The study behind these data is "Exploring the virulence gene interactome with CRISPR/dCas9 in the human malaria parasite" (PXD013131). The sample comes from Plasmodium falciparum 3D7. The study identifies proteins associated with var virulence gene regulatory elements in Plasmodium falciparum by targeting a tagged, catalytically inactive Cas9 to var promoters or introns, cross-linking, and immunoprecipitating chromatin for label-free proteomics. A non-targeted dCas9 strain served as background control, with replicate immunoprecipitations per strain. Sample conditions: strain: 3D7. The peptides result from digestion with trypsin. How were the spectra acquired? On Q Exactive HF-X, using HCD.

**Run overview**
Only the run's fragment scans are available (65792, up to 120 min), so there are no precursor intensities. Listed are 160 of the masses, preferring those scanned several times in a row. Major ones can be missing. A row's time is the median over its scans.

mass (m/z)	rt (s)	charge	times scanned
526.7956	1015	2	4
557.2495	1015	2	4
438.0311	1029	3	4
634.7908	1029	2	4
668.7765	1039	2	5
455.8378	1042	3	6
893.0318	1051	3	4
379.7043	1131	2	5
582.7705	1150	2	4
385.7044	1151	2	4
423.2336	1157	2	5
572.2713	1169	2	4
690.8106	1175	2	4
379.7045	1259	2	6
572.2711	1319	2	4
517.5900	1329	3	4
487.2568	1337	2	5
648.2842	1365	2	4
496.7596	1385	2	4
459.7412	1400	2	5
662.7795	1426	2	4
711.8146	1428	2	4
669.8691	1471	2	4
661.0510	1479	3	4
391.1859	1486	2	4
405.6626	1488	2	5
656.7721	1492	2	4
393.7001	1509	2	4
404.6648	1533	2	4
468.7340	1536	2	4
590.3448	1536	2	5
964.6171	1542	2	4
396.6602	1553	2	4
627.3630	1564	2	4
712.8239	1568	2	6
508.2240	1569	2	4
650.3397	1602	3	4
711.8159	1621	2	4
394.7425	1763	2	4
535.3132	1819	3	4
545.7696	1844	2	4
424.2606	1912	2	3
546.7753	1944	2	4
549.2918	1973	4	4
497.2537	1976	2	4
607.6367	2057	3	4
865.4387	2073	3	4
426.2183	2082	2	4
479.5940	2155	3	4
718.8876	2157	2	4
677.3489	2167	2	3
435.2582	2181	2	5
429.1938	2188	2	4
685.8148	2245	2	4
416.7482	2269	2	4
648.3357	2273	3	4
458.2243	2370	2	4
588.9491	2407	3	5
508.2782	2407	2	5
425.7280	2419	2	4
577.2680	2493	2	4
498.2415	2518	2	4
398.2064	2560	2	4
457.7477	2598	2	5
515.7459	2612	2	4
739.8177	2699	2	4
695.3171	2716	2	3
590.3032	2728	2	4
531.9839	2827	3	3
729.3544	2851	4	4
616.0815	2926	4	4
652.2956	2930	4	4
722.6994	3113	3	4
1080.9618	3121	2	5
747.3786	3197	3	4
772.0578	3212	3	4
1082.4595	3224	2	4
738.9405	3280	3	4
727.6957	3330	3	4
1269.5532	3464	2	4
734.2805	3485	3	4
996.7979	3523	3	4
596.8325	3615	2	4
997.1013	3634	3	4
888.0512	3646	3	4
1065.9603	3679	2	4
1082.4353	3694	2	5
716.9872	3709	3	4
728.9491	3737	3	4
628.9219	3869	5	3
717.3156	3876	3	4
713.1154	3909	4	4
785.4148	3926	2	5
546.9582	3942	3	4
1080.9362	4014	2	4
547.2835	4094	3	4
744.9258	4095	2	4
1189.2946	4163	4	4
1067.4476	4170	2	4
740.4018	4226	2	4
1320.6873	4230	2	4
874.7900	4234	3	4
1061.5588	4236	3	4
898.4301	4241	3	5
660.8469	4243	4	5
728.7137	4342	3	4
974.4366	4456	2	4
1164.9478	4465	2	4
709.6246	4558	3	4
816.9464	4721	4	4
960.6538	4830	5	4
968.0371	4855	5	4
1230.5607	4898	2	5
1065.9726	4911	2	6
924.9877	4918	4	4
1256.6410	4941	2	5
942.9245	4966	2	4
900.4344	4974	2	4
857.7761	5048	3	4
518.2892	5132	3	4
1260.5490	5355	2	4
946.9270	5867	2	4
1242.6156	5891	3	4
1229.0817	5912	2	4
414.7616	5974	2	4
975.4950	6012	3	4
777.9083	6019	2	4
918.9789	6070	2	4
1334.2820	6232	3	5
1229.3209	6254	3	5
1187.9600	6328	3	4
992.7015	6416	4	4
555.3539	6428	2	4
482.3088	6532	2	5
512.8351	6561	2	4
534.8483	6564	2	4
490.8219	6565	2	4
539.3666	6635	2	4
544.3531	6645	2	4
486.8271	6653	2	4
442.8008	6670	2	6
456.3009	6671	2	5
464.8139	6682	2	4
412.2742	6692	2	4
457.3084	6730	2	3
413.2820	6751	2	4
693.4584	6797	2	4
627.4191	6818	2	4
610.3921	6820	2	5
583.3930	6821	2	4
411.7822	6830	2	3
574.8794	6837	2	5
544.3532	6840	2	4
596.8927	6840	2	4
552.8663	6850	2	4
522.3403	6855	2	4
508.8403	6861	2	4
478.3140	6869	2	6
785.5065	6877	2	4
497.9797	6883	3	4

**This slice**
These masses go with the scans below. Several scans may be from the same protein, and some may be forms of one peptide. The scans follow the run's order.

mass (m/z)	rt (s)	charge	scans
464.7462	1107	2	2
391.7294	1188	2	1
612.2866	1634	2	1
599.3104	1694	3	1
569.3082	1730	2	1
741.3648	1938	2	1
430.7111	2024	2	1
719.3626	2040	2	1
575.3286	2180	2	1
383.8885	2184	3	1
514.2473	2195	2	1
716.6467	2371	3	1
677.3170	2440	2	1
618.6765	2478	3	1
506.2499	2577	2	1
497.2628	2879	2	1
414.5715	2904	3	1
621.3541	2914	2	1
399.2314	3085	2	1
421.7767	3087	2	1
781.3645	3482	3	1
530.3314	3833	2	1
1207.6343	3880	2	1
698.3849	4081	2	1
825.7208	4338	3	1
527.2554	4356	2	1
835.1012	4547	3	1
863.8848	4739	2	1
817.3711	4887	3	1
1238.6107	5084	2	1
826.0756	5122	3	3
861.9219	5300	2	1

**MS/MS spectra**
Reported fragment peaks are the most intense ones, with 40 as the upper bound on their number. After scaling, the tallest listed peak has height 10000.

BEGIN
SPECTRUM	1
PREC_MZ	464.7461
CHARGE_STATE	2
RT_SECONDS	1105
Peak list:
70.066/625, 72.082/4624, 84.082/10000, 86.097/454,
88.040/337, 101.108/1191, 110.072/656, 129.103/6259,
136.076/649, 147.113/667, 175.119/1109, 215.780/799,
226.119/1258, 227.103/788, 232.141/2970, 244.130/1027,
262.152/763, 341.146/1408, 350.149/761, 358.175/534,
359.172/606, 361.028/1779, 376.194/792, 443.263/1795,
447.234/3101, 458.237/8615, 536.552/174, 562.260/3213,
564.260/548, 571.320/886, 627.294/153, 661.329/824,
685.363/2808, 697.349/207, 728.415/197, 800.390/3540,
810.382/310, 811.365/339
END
Sequence: KDNIPEGR
Estimated probability: 99%
Assignments:
175.119  y1
232.141  y2
458.237  y4
571.320  y5
685.363  y6
800.390  y7
244.130  b2
358.175  b3
697.349  b6
226.119  b2-H2O
227.103  b2-NH3
341.146  b3-NH3
101.108  a1
70.066  Imm-P
84.082  Imm-K-NH3
86.097  Imm-L/I
88.040  Imm-D

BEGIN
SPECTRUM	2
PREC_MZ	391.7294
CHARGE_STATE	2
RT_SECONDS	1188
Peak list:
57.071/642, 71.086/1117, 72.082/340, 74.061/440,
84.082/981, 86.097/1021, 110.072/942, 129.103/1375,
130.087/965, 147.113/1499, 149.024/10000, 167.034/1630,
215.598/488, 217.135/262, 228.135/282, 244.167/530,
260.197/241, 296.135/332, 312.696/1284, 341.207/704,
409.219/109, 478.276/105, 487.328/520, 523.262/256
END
Sequence: TGHLNIK
Estimated probability: 99%
Assignments:
147.113  y1
260.197  y2
487.328  y4
244.167  y4(2+)
312.696  y5(2+)
341.207  y6(2+)
296.135  b3
409.219  b4
523.262  b5
129.103  y1-H2O
130.087  y1-NH3
74.061  a1
478.276  int HLNI
84.082  Imm-K-NH3
86.097  Imm-L/I
110.072  Imm-H

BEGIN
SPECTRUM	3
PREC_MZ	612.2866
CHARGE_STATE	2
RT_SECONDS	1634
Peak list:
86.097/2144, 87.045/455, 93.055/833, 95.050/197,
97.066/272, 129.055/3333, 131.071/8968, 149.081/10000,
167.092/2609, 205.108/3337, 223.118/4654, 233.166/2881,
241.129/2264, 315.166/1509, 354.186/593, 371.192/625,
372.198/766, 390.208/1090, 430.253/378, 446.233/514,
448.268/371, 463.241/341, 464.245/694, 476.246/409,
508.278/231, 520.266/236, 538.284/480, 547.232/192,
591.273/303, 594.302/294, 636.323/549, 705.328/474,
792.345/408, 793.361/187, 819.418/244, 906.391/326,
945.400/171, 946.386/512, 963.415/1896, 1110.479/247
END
Sequence: LFGNSNDNNTK
Estimated probability: 99%
Assignments:
476.246  y4
591.273  y5
792.345  y7
906.391  y8
963.415  y9
1110.479  y10
945.400  y9-H2O
946.386  y9-NH3
547.232  y10-NH3(2+)
233.166  a2
86.097  Imm-L/I

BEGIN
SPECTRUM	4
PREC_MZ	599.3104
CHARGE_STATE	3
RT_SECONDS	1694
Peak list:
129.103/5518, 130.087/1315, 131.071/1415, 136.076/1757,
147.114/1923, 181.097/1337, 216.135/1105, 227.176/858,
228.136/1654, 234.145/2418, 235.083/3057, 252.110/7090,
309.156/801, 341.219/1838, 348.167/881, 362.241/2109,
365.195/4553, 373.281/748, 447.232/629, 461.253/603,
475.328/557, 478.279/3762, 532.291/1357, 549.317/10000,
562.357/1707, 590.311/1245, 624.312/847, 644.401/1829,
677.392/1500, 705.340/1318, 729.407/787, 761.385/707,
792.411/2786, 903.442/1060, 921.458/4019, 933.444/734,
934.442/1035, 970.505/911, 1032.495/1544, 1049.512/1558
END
Sequence: NHILAPTQEDDSIKSK
Estimated probability: 99%
Assignments:
147.114  y1
234.145  y2
362.241  y3
475.328  y4
562.357  y5
677.392  y6
792.411  y7
921.458  y8
1049.512  y9
624.312  y11(2+)
252.110  b2
365.195  b3
478.279  b4
549.317  b5
129.103  y1-H2O
130.087  y1-NH3
216.135  y2-H2O
903.442  y8-H2O
1032.495  y9-NH3
235.083  b2-NH3
348.167  b3-NH3
461.253  b4-NH3
532.291  b5-NH3
729.407  b7-H2O
227.176  int IL

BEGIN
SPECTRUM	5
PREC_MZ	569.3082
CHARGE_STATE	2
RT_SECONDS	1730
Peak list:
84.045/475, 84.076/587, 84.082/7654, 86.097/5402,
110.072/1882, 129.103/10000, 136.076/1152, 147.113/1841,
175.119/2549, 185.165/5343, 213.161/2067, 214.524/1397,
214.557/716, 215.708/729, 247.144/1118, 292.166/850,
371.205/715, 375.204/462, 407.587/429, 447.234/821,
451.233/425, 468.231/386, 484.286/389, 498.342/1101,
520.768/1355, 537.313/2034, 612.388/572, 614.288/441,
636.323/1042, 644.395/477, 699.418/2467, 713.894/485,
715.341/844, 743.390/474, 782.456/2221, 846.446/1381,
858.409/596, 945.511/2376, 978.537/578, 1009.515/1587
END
Sequence: KYM[+15.9949]SNPLLR
Estimated probability: 99%
Assignments:
175.119  y1
498.342  y4
612.388  y5
699.418  y6
846.446  y7
1009.515  y8
292.166  b2
782.456  y7-CH4SO
945.511  y8-CH4SO
375.204  b3-CH4SO
537.313  parent-CH4SO(2+)
84.082  Imm-K-NH3
86.097  Imm-L/I
136.076  Imm-Y

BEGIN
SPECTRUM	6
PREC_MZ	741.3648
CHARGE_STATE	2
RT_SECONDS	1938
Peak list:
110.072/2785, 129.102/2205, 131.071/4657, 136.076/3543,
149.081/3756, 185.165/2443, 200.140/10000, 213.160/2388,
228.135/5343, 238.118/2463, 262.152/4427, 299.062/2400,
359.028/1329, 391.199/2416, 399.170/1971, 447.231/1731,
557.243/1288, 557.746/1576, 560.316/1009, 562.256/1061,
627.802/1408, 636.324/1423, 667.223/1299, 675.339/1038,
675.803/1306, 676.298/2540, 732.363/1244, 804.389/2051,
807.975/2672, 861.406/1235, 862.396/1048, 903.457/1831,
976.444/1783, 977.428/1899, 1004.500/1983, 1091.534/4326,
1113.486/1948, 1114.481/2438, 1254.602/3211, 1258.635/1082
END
Sequence: NLYSTVEDEQRK
Estimated probability: 99%
Assignments:
560.316  y4
675.339  y5
804.389  y6
903.457  y7
1004.500  y8
1091.534  y9
1254.602  y10
627.802  y10(2+)
228.135  b2
391.199  b3
129.102  y1-H2O
562.256  b5-NH3
200.140  a2
732.363  parent-H2O(2+)
136.076  Imm-Y

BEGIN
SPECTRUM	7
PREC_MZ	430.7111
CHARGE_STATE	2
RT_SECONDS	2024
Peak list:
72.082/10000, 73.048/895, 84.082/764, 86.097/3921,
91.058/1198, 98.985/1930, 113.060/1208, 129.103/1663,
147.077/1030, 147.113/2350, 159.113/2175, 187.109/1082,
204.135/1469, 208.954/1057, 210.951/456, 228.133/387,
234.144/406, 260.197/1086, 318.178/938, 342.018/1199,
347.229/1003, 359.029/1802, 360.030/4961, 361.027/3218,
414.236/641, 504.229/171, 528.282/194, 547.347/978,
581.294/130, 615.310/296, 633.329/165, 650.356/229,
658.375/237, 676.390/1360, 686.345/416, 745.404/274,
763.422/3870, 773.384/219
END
Sequence: SSASFFSK
Estimated probability: 90%
Assignments:
147.113  y1
234.144  y2
528.282  y4
615.310  y5
686.345  y6
773.384  y7
129.103  y1-H2O
147.077  a2
84.082  Imm-K-NH3

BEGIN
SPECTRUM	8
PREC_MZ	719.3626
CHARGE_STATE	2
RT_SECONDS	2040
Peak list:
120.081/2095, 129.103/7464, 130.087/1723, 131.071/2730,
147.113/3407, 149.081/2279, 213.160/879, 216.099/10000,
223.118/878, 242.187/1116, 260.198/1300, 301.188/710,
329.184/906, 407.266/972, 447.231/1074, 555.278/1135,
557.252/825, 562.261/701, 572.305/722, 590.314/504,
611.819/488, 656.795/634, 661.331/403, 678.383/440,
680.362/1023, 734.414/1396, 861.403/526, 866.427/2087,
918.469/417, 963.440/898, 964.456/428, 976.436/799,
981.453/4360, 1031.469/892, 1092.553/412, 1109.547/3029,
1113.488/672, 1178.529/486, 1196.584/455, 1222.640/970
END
Sequence: TNIKDGESGEFLK
Estimated probability: 99%
Assignments:
147.113  y1
260.198  y2
407.266  y3
680.362  y6
866.427  y8
981.453  y9
1109.547  y10
555.278  y10(2+)
1222.640  y11
611.819  y11(2+)
216.099  b2
329.184  b3
572.305  b5
1031.469  b10
1178.529  b11
129.103  y1-H2O
130.087  y1-NH3
242.187  y2-H2O
963.440  y9-H2O
301.188  a3
120.081  Imm-F

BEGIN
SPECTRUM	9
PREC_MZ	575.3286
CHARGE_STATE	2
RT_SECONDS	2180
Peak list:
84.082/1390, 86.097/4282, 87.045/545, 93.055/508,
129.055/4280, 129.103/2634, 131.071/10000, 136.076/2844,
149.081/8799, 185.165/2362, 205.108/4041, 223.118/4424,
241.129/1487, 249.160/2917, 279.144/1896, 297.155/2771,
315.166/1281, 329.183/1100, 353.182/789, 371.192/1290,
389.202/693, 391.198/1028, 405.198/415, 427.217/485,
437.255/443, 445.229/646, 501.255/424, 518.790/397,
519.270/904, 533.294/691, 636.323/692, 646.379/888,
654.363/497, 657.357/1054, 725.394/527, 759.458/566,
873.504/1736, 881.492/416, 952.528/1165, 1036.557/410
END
Sequence: LYNILKEEK
Estimated probability: 99%
Assignments:
405.198  y3
533.294  y4
646.379  y5
759.458  y6
873.504  y7
437.255  y7(2+)
1036.557  y8
518.790  y8(2+)
391.198  b3
129.103  y1-H2O
249.160  a2
84.082  Imm-K-NH3
86.097  Imm-L/I
136.076  Imm-Y

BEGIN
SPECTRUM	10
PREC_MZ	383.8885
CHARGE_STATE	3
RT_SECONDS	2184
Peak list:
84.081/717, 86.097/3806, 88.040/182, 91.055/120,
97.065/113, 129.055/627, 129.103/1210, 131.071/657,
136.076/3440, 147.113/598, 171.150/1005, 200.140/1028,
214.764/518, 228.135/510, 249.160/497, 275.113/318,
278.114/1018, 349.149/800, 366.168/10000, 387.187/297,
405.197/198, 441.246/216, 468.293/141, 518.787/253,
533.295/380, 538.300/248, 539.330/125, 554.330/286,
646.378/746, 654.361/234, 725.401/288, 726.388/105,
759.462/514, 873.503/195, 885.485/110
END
The same neutral mass as scan 9, in a different charge state and at about the same time. Recurring here: that scan's y3, y4, y5, y6, y7 and y8(2+).
Sequence: LYNILKEEK
Estimated probability: 99%
Assignments:
147.113  y1
405.197  y3
533.295  y4
646.378  y5
759.462  y6
873.503  y7
518.787  y8(2+)
129.103  y1-H2O
387.187  y3-H2O
249.160  a2
84.081  Imm-K-NH3
86.097  Imm-L/I
136.076  Imm-Y

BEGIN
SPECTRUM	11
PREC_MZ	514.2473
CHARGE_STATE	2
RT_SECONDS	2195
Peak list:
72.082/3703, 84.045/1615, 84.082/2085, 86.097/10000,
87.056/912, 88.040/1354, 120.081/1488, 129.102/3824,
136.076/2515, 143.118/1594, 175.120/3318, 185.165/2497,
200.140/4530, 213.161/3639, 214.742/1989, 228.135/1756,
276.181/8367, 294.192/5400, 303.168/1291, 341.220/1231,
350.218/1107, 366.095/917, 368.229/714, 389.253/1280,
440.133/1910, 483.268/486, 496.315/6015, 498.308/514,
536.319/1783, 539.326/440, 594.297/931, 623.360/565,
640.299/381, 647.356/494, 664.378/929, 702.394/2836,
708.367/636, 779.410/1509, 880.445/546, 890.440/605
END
Sequence: M[+15.9949]TDQFTIR
Estimated probability: 99%
Assignments:
175.120  y1
389.253  y3
536.319  y4
664.378  y5
779.410  y6
880.445  y7
647.356  y5-NH3
84.045  Imm-Q-NH3
86.097  Imm-L/I
88.040  Imm-D
120.081  Imm-F

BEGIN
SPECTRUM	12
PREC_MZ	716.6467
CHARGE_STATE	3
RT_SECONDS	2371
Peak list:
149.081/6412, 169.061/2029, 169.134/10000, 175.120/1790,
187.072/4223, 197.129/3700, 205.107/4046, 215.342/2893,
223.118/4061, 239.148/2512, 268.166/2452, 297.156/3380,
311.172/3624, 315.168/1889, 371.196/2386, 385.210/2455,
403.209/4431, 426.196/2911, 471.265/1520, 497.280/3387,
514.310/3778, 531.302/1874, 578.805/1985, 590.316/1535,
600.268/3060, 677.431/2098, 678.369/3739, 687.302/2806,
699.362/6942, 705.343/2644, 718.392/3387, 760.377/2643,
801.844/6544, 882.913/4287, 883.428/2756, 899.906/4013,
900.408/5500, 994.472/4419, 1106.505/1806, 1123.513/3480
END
Sequence: EGYPVNDSYESNDFKNNR
Estimated probability: 99%
Assignments:
175.120  y1
403.209  y3
531.302  y4
678.369  y5
994.472  y8
1123.513  y9
687.302  y11(2+)
801.844  y13(2+)
899.906  y15(2+)
600.268  y15(3+)
187.072  b2
169.061  b2-H2O
311.172  int PVN
426.196  int PVND
900.408  y15(2+) 13C

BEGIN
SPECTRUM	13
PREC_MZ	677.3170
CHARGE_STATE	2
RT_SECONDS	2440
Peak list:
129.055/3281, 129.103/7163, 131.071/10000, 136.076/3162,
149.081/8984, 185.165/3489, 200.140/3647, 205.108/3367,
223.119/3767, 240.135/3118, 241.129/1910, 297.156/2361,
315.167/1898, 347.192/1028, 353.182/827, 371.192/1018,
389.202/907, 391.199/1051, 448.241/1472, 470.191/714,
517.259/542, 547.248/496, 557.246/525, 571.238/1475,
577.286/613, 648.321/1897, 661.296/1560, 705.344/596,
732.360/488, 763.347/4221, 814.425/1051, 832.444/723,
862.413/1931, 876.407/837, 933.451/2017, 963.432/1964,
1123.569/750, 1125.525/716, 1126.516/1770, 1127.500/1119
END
Against scan 6, the neutral mass is about 128.10 Da lighter. Recurring here: scan 6's b3. Moved by the same mass: that scan's y5 to 547.248 (y4 here), y8 to 876.407 (y7 here), y9 to 963.432 (y8 here), y10 to 1126.516 (y9 here).
Sequence: NLYSTVEDEQR
Estimated probability: 90%
Assignments:
547.248  y4
876.407  y7
963.432  y8
1126.516  y9
391.199  b3
200.140  a2
136.076  Imm-Y

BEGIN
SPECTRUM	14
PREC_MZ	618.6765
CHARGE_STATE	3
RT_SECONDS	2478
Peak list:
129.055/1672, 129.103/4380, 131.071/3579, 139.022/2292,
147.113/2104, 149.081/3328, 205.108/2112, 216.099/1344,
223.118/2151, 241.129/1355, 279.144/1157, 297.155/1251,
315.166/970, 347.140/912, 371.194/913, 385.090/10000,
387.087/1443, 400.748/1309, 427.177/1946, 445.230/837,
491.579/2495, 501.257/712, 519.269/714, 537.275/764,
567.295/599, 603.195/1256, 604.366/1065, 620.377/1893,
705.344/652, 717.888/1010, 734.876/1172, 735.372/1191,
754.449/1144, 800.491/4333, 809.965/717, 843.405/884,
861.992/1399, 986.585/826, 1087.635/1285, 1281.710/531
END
Sequence: MSQLLGHTSVPVKESLK
Estimated probability: 99%
Assignments:
147.113  y1
604.366  y5
800.491  y7
400.748  y7(2+)
986.585  y9
1087.635  y10
1281.710  y12
754.449  y14(2+)
861.992  y16(2+)
347.140  b3
129.103  y1-H2O
809.965  y15-NH3(2+)
567.295  b11-H2O(2+)

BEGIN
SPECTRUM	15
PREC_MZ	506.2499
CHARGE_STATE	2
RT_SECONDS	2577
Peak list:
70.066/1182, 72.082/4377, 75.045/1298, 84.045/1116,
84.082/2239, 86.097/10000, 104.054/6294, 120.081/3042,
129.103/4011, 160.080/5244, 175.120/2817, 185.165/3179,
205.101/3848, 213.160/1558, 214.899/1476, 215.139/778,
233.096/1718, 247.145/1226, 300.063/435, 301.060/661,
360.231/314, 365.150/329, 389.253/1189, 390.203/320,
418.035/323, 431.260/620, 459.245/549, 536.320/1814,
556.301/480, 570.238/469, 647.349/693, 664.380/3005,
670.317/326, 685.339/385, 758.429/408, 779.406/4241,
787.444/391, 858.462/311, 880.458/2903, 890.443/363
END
Against scan 11, this peptide measures about 15.99 Da lighter. Recurring here: scan 11's y1, y3, y4, y5, y6 and y7.
Sequence: MTDQFTIR
Estimated probability: 99%
Assignments:
175.120  y1
389.253  y3
536.320  y4
664.380  y5
779.406  y6
390.203  y6(2+)
880.458  y7
233.096  b2
647.349  y5-NH3
205.101  a2
215.139  int TI
84.045  Imm-Q-NH3
86.097  Imm-L/I
104.054  Imm-M
120.081  Imm-F

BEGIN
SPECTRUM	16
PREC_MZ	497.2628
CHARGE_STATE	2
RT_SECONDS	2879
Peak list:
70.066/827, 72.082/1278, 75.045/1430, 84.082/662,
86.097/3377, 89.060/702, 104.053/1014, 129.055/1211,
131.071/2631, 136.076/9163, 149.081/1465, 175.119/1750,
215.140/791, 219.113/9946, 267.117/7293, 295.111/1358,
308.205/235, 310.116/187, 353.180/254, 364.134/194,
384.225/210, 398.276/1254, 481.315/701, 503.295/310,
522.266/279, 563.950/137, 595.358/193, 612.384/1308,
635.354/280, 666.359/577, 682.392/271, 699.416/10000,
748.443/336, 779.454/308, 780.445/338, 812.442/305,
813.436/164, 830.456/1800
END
Against scan 5, the neutral mass is about 144.09 Da lighter. The peaks in common include scan 5's y1, y5 and y6.
Sequence: YMSNPLLR
Estimated probability: 98%
Assignments:
175.119  y1
612.384  y5
699.416  y6
830.456  y7
295.111  b2
481.315  y4-NH3
595.358  y5-NH3
682.392  y6-NH3
812.442  y7-H2O
813.436  y7-NH3
364.134  b3-H2O
267.117  a2
70.066  Imm-P
86.097  Imm-L/I
104.053  Imm-M
136.076  Imm-Y

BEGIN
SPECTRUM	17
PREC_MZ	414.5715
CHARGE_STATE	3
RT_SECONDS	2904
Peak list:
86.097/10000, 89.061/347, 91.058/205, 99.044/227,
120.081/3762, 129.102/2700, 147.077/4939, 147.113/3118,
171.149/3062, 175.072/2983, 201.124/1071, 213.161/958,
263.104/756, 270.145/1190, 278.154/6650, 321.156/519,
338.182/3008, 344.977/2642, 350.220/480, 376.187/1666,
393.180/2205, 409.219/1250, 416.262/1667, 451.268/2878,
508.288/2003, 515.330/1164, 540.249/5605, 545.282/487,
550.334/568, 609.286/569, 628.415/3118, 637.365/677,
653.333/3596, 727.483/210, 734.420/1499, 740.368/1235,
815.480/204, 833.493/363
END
Sequence: ASLHVPSVLYR
Estimated probability: 99%
Assignments:
338.182  y2
451.268  y3
550.334  y4
637.365  y5
734.420  y6
833.493  y7
409.219  b4
508.288  b5
321.156  y2-NH3
815.480  y7-H2O
350.220  int LHV
86.097  Imm-L/I
Likely co-fragmented peptide: SSIFDMK (2+), giving y1 147.113, b2 175.072, y2 278.154, y3 393.180, y4 540.249, y5 653.333, y6 740.368

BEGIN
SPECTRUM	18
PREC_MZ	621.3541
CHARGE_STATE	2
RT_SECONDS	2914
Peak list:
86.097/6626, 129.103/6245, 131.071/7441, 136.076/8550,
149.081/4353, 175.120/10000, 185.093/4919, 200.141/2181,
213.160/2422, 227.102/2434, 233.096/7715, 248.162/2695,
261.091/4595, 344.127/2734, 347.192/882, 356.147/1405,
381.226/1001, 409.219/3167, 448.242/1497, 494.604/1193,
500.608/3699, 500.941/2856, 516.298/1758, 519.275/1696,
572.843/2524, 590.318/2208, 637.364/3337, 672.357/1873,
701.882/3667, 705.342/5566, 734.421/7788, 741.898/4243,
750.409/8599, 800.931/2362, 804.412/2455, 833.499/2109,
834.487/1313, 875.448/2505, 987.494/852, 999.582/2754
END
The same neutral mass as scan 17, in a different charge state and at about the same time. Shared peaks include scan 17's b4, y5, y6 and y7.
Sequence: ASLHVPSVLYR
Estimated probability: 90%
Assignments:
175.120  y1
637.364  y5
734.421  y6
833.499  y7
409.219  b4
381.226  a4
86.097  Imm-L/I
136.076  Imm-Y

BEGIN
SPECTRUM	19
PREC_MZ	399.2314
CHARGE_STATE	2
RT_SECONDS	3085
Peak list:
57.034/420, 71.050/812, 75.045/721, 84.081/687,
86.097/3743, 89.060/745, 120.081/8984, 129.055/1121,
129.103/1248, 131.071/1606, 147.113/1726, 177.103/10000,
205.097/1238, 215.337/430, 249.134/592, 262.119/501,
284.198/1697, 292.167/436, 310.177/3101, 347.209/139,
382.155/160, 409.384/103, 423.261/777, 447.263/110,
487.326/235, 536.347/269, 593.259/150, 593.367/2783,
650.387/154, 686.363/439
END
Sequence: GFGLIYK
Estimated probability: 98%
Assignments:
147.113  y1
310.177  y2
423.261  y3
536.347  y4
593.367  y5
205.097  b2
262.119  b3
129.103  y1-H2O
292.167  y2-H2O
177.103  a2
284.198  int GLI
447.263  int GLIY
84.081  Imm-K-NH3
86.097  Imm-L/I
120.081  Imm-F

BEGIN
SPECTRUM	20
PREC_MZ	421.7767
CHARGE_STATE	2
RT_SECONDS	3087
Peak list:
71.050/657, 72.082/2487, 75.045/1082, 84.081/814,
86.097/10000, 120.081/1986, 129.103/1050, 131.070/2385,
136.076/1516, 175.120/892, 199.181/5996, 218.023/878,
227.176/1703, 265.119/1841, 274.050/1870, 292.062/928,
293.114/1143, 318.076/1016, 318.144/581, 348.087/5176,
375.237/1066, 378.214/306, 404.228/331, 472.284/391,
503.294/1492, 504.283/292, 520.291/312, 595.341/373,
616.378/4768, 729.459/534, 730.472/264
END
Sequence: LILQLSR
Estimated probability: 98%
Assignments:
175.120  y1
375.237  y3
503.294  y4
616.378  y5
729.459  y6
227.176  b2
199.181  a2
86.097  Imm-L/I

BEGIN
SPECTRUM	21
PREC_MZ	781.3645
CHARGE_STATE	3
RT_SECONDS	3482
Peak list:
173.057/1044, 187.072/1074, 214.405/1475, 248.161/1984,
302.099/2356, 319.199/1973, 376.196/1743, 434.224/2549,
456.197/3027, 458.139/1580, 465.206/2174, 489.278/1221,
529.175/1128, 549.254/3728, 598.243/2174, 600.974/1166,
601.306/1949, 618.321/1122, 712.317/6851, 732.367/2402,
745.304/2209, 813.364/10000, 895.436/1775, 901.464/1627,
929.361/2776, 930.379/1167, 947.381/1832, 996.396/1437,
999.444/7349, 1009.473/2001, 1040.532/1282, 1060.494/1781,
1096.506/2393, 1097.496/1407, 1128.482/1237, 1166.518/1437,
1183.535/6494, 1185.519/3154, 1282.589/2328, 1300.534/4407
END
Sequence: HSMNAGFTTLVSSNYNEINSR
Estimated probability: 99%
Assignments:
376.196  y3
489.278  y4
618.321  y5
732.367  y6
895.436  y7
1009.473  y8
1096.506  y9
1183.535  y10
1282.589  y11
598.243  b6
745.304  b7
1060.494  b10
1166.518  y10-NH3
930.379  b9-NH3
465.206  b9-H2O(2+)

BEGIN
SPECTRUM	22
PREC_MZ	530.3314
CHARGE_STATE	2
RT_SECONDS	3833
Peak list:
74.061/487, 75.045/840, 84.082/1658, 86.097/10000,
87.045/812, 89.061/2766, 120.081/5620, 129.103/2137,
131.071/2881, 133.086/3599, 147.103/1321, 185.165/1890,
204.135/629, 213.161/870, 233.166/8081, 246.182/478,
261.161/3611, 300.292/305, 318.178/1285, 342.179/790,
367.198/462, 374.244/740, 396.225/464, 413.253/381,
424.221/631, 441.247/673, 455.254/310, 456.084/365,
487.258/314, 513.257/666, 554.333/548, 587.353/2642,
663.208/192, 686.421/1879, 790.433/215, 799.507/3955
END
Sequence: FILVGGNLVK
Estimated probability: 70%
Assignments:
246.182  y2
686.421  y7
799.507  y8
261.161  b2
374.244  b3
587.353  b6
129.103  y1-H2O
233.166  a2
185.165  int LV-CO
213.161  int LV
342.179  int GGNL
84.082  Imm-K-NH3
86.097  Imm-L/I
120.081  Imm-F

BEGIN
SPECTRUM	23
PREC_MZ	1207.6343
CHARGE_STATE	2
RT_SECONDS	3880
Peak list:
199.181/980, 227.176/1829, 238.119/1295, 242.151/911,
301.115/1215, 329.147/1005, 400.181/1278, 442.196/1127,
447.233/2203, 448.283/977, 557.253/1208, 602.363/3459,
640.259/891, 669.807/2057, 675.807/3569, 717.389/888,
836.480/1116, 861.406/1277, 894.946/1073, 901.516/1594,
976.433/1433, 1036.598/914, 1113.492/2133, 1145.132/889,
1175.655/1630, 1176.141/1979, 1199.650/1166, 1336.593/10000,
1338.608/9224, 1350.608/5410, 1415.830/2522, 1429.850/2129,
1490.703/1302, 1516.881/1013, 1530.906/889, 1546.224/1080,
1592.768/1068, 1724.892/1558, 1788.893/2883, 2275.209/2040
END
Sequence: ILLQGTPVAQM[+15.9949]TEDAIDGERLK
Estimated probability: 90%
Assignments:
602.363  y5
717.389  y6
901.516  y8
1592.768  y14
1788.893  y16
894.946  y16(2+)
227.176  b2
1724.892  y16-CH4SO
199.181  a2

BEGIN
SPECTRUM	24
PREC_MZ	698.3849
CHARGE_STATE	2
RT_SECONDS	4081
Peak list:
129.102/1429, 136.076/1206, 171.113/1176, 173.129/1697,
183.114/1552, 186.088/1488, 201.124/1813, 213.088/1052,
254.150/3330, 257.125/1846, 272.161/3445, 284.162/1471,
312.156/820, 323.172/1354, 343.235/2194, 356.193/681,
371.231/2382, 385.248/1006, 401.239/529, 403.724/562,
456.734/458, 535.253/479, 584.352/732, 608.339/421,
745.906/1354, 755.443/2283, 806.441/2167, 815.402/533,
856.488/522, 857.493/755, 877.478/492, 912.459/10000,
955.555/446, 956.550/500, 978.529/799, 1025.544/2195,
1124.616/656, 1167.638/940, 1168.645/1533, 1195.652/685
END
Sequence: VTAVIPYLNYSR
Estimated probability: 90%
Assignments:
815.402  y6
912.459  y7
456.734  y7(2+)
1025.544  y8
1124.616  y9
1195.652  y10
201.124  b2
272.161  b3
371.231  b4
183.114  b2-H2O
254.150  b3-H2O
173.129  a2
343.235  a4
171.113  int AV
385.248  int TAVI
136.076  Imm-Y
Likely co-fragmented peptide: ANAVVDSGTSTITAPTSFLNK (3+), giving b2 186.088, b3 257.125, b4 356.193, y5 608.339, y7 806.441, y8 877.478, y9 978.529

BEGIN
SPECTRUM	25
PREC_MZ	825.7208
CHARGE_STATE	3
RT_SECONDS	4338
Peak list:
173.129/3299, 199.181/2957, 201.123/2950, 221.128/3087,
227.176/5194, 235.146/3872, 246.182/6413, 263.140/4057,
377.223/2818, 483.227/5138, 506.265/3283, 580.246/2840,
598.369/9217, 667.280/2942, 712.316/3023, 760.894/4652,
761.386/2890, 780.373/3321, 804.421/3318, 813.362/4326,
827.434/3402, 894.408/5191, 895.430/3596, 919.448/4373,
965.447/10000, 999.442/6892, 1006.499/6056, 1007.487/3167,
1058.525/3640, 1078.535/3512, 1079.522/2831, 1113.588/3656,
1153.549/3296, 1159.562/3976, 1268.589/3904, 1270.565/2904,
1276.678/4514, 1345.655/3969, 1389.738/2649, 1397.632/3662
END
Sequence: AHNEQSLNALEDFSDGQIEMKV
Estimated probability: 99%
Assignments:
246.182  y2
377.223  y3
506.265  y4
804.421  y7
919.448  y8
1006.499  y9
1153.549  y10
1268.589  y11
1397.632  y12
580.246  b5
667.280  b6
780.373  b7
894.408  b8
965.447  b9
483.227  b9(2+)
1078.535  b10
173.129  int SL-CO
201.123  int SL

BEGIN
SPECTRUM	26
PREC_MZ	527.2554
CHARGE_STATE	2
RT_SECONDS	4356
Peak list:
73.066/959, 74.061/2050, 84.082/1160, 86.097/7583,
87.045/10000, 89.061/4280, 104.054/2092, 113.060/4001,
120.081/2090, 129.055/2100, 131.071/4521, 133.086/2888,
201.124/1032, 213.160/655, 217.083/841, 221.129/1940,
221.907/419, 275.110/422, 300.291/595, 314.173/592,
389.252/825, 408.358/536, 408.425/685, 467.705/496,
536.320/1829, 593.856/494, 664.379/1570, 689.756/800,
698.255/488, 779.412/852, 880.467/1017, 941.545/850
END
Relative to scan 15, this peptide measures about 42.01 Da heavier. The peaks in common include scan 15's y3, y4, y5, y6 and y7. Moved by the same mass: scan 15's b2 to 275.110.
Sequence: [+42.0106]-MTDQFTIR
Estimated probability: 99%
Assignments:
389.252  y3
536.320  y4
664.379  y5
779.412  y6
880.467  y7
275.110  b2
74.061  Imm-T
86.097  Imm-L/I
104.054  Imm-M
120.081  Imm-F

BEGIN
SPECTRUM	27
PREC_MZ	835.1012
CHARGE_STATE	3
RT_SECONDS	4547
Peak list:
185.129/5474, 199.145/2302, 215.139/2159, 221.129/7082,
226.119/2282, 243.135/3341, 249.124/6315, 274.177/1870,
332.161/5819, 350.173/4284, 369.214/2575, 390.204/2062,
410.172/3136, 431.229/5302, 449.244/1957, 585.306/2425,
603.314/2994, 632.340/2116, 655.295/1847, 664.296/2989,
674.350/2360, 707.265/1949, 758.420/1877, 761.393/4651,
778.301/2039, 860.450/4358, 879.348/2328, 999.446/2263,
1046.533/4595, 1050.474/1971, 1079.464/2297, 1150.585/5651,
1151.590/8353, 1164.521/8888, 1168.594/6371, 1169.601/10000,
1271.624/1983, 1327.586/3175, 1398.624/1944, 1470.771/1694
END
Sequence: LEFLASLKNESPQWVEETNIR
Estimated probability: 90%
Assignments:
632.340  y5
761.393  y6
860.450  y7
1046.533  y8
243.135  b2
390.204  b3
215.139  a2

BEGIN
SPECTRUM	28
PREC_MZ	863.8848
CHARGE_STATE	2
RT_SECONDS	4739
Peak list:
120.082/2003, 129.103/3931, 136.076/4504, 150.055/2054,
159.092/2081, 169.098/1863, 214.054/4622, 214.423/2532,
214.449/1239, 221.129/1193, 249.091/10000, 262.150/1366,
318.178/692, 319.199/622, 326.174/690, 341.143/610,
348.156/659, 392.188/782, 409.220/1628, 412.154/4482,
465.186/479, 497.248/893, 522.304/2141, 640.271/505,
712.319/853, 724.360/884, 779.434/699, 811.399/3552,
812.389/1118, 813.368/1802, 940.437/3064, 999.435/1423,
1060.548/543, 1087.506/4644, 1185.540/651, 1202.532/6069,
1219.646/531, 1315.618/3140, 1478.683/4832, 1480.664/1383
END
Sequence: TM[+15.9949]YLDFESSDIFSR
Estimated probability: 99%
Assignments:
262.150  y2
409.220  y3
522.304  y4
724.360  y6
811.399  y7
940.437  y8
1087.506  y9
1202.532  y10
1315.618  y11
1478.683  y12
813.368  y13(2+)
249.091  b2
412.154  b3
640.271  b5
392.188  y3-NH3
348.156  b3-CH4SO
120.082  Imm-F
136.076  Imm-Y

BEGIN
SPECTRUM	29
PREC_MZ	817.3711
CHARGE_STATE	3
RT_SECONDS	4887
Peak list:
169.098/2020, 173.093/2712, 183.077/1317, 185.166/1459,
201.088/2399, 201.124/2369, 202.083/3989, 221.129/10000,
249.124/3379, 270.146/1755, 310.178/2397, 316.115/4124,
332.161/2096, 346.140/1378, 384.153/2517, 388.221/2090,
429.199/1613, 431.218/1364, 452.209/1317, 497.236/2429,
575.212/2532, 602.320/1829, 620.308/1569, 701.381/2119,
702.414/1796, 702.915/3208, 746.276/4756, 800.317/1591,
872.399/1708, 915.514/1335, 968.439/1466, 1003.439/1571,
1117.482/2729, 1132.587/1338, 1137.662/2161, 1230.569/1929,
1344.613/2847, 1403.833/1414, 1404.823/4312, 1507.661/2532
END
Sequence: EASNIAEDIYNLNMHDYFYK
Estimated probability: 99%
Assignments:
310.178  y2
620.308  y4
872.399  y6
1003.439  y7
1117.482  y8
1230.569  y9
1344.613  y10
968.439  y15(2+)
201.088  b2
183.077  b2-H2O
384.153  b4-H2O
497.236  b5-H2O
173.093  a2
316.115  int AED
429.199  int IAED

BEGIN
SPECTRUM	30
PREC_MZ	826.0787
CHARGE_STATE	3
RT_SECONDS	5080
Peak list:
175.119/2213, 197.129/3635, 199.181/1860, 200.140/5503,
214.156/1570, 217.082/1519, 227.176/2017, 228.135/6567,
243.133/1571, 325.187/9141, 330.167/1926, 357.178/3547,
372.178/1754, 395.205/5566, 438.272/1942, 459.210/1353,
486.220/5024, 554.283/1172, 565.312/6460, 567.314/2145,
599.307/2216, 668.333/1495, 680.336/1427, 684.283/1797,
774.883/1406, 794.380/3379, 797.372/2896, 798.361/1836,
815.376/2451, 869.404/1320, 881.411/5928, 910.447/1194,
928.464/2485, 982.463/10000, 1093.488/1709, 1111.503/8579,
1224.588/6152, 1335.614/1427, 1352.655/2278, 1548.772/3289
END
Sequence: NLEEISEIPVQLETSNDGIGYR
Estimated probability: 99%
Assignments:
175.119  y1
395.205  y3
565.312  y5
680.336  y6
794.380  y7
881.411  y8
982.463  y9
1111.503  y10
1224.588  y11
1352.655  y12
1548.772  y14
774.883  y14(2+)
228.135  b2
357.178  b3
486.220  b4
599.307  b5
815.376  b7
928.464  b8
1093.488  y10-H2O
1335.614  y12-NH3
668.333  b6-H2O
797.372  b7-H2O
798.361  b7-NH3
910.447  b8-H2O
200.140  a2
197.129  int PV
217.082  int SE
243.133  int LE
325.187  int PVQ
330.167  int EIS
372.178  int LEE
438.272  int IPVQ
459.210  int EEIS
567.314  int PVQLE

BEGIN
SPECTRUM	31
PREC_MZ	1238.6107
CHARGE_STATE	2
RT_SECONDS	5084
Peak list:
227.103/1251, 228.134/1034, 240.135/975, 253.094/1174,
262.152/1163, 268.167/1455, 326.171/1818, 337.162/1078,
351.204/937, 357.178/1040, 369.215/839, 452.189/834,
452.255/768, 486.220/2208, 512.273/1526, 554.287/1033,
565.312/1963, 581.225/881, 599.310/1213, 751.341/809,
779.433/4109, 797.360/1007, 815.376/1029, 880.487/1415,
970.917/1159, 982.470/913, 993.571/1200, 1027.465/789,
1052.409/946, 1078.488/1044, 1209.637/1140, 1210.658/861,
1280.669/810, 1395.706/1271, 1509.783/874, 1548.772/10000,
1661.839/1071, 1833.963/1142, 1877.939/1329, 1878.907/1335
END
The same neutral mass as scan 30, in a different charge state and at about the same time. The peaks in common include scan 30's b2, b3, b4, b5, b7, y5, y9 and y14.
Sequence: NLEEISEIPVQLETSNDGIGYR
Estimated probability: 90%
Assignments:
565.312  y5
982.470  y9
1548.772  y14
1661.839  y15
1877.939  y17
228.134  b2
357.178  b3
486.220  b4
599.310  b5
815.376  b7
797.360  b7-H2O

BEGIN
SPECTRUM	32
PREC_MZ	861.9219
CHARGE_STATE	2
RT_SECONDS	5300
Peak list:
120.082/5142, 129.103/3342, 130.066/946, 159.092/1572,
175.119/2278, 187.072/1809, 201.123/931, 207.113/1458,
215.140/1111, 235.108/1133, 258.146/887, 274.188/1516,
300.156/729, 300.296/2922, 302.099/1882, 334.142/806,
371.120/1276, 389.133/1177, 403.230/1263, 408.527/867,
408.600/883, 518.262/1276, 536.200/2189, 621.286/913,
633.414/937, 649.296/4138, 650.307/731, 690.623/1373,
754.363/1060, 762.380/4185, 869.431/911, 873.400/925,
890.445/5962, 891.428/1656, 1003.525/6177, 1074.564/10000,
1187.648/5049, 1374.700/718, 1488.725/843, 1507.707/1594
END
Sequence: FSDGEIALQIMDEVR
Estimated probability: 99%
Assignments:
175.119  y1
274.188  y2
403.230  y3
518.262  y4
649.296  y5
762.380  y6
890.445  y7
1003.525  y8
1187.648  y10
1488.725  y13
235.108  b2
536.200  b5
207.113  a2
187.072  int GE
300.156  int GEI
302.099  int DGE
389.133  int SDGE
120.082  Imm-F

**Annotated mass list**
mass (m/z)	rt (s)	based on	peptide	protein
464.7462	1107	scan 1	KDNIPEGR	C3 of Bos taurus, a contaminant
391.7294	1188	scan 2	TGHLNIK	Heterochromatin protein 1 (Q8I5K4)
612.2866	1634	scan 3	LFGNSNDNNTK	ribose-phosphate diphosphokinase (Q8IE40)
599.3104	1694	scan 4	NHILAPTQEDDSIKSK	Heterochromatin protein 1 (Q8I5K4)
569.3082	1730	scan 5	KYM[+15.9949]SNPLLR	40S ribosomal protein S24 (Q8I3R6)
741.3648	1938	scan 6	NLYSTVEDEQRK	RhopH3
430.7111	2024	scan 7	SSASFFSK	Replication factor C subunit 5, putative (Q8IIQ1)
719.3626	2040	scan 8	TNIKDGESGEFLK	RhopH3
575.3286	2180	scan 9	LYNILKEEK	Eukaryotic translation initiation factor 3 subunit A (Q8I5S6)
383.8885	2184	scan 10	LYNILKEEK	Eukaryotic translation initiation factor 3 subunit A (Q8I5S6)
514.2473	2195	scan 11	M[+15.9949]TDQFTIR	40S ribosomal protein S24 (Q8I3R6)
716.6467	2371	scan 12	EGYPVNDSYESNDFKNNR	ribose-phosphate diphosphokinase (Q8IE40)
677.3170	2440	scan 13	NLYSTVEDEQR	RhopH3
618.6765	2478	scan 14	MSQLLGHTSVPVKESLK	Eukaryotic translation initiation factor 3 subunit A (Q8I5S6)
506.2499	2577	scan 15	MTDQFTIR	40S ribosomal protein S24 (Q8I3R6)
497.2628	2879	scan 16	YMSNPLLR	40S ribosomal protein S24 (Q8I3R6)
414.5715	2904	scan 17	ASLHVPSVLYR	RhopH3
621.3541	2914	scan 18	ASLHVPSVLYR	RhopH3
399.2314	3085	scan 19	GFGLIYK	40S ribosomal protein S24 (Q8I3R6)
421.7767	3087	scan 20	LILQLSR	Eukaryotic translation initiation factor 3 subunit A (Q8I5S6)
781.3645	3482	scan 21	HSMNAGFTTLVSSNYNEINSR	ribose-phosphate diphosphokinase (Q8IE40)
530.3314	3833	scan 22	FILVGGNLVK (uncertain)	Rab GDP dissociation inhibitor (Q8I501), if the peptide is right
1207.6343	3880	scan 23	ILLQGTPVAQM[+15.9949]TEDAIDGERLK	C3 of Bos taurus, a contaminant
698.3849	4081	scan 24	VTAVIPYLNYSR	ribose-phosphate diphosphokinase (Q8IE40)
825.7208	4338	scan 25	AHNEQSLNALEDFSDGQIEMKV	ribose-phosphate diphosphokinase (Q8IE40)
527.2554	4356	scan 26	[+42.0106]-MTDQFTIR	40S ribosomal protein S24 (Q8I3R6)
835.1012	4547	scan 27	LEFLASLKNESPQWVEETNIR	Heterochromatin protein 1 (Q8I5K4)
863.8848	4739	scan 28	TM[+15.9949]YLDFESSDIFSR	RhopH3
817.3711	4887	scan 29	EASNIAEDIYNLNMHDYFYK	Eukaryotic translation initiation factor 3 subunit A (Q8I5S6)
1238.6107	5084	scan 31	NLEEISEIPVQLETSNDGIGYR	RhopH3
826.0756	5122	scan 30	NLEEISEIPVQLETSNDGIGYR	RhopH3
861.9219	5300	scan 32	FSDGEIALQIMDEVR	ribose-phosphate diphosphokinase (Q8IE40)

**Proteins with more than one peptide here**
- Scans 1 and 23: 2 peptides of Complement C3 (C3, Q2UVX4, Bos taurus), a common contaminant. These scans cover residues 426-433 and 979-1000 of its 1661 residues.
- Scans 2, 4 and 27: 3 peptides of Heterochromatin protein 1 (PF3D7_1220900, Q8I5K4). These scans cover residues 78-93, 164-184 and 186-192 of its 266 residues.
- Scans 3, 12, 21, 24, 25 and 32: 6 peptides of ribose-phosphate diphosphokinase (PF3D7_1327800, Q8IE40). These scans cover residues 135-145, 207-221, 260-271, 369-407 and 539-560 of its 560 residues.
- Scans 5, 11, 15, 16, 19 and 26: 4 peptides of 40S ribosomal protein S24 (PF3D7_0519400, Q8I3R6). These scans cover residues 1-8, 11-19 and 72-78 of its 133 residues.
- Scans 6, 8, 13, 17, 18, 28, 30 and 31: 6 peptides of High molecular weight rhoptry protein 3 (RhopH3, Q8I395). These scans cover residues 165-177, 201-212, 539-549, 660-673 and 697-718 of its 897 residues.
- Scans 9, 10, 14, 20 and 29: 4 peptides of Eukaryotic translation initiation factor 3 subunit A (PF3D7_1212700, Q8I5S6). These scans cover residues 245-264, 471-487, 550-556 and 937-945 of its 1377 residues.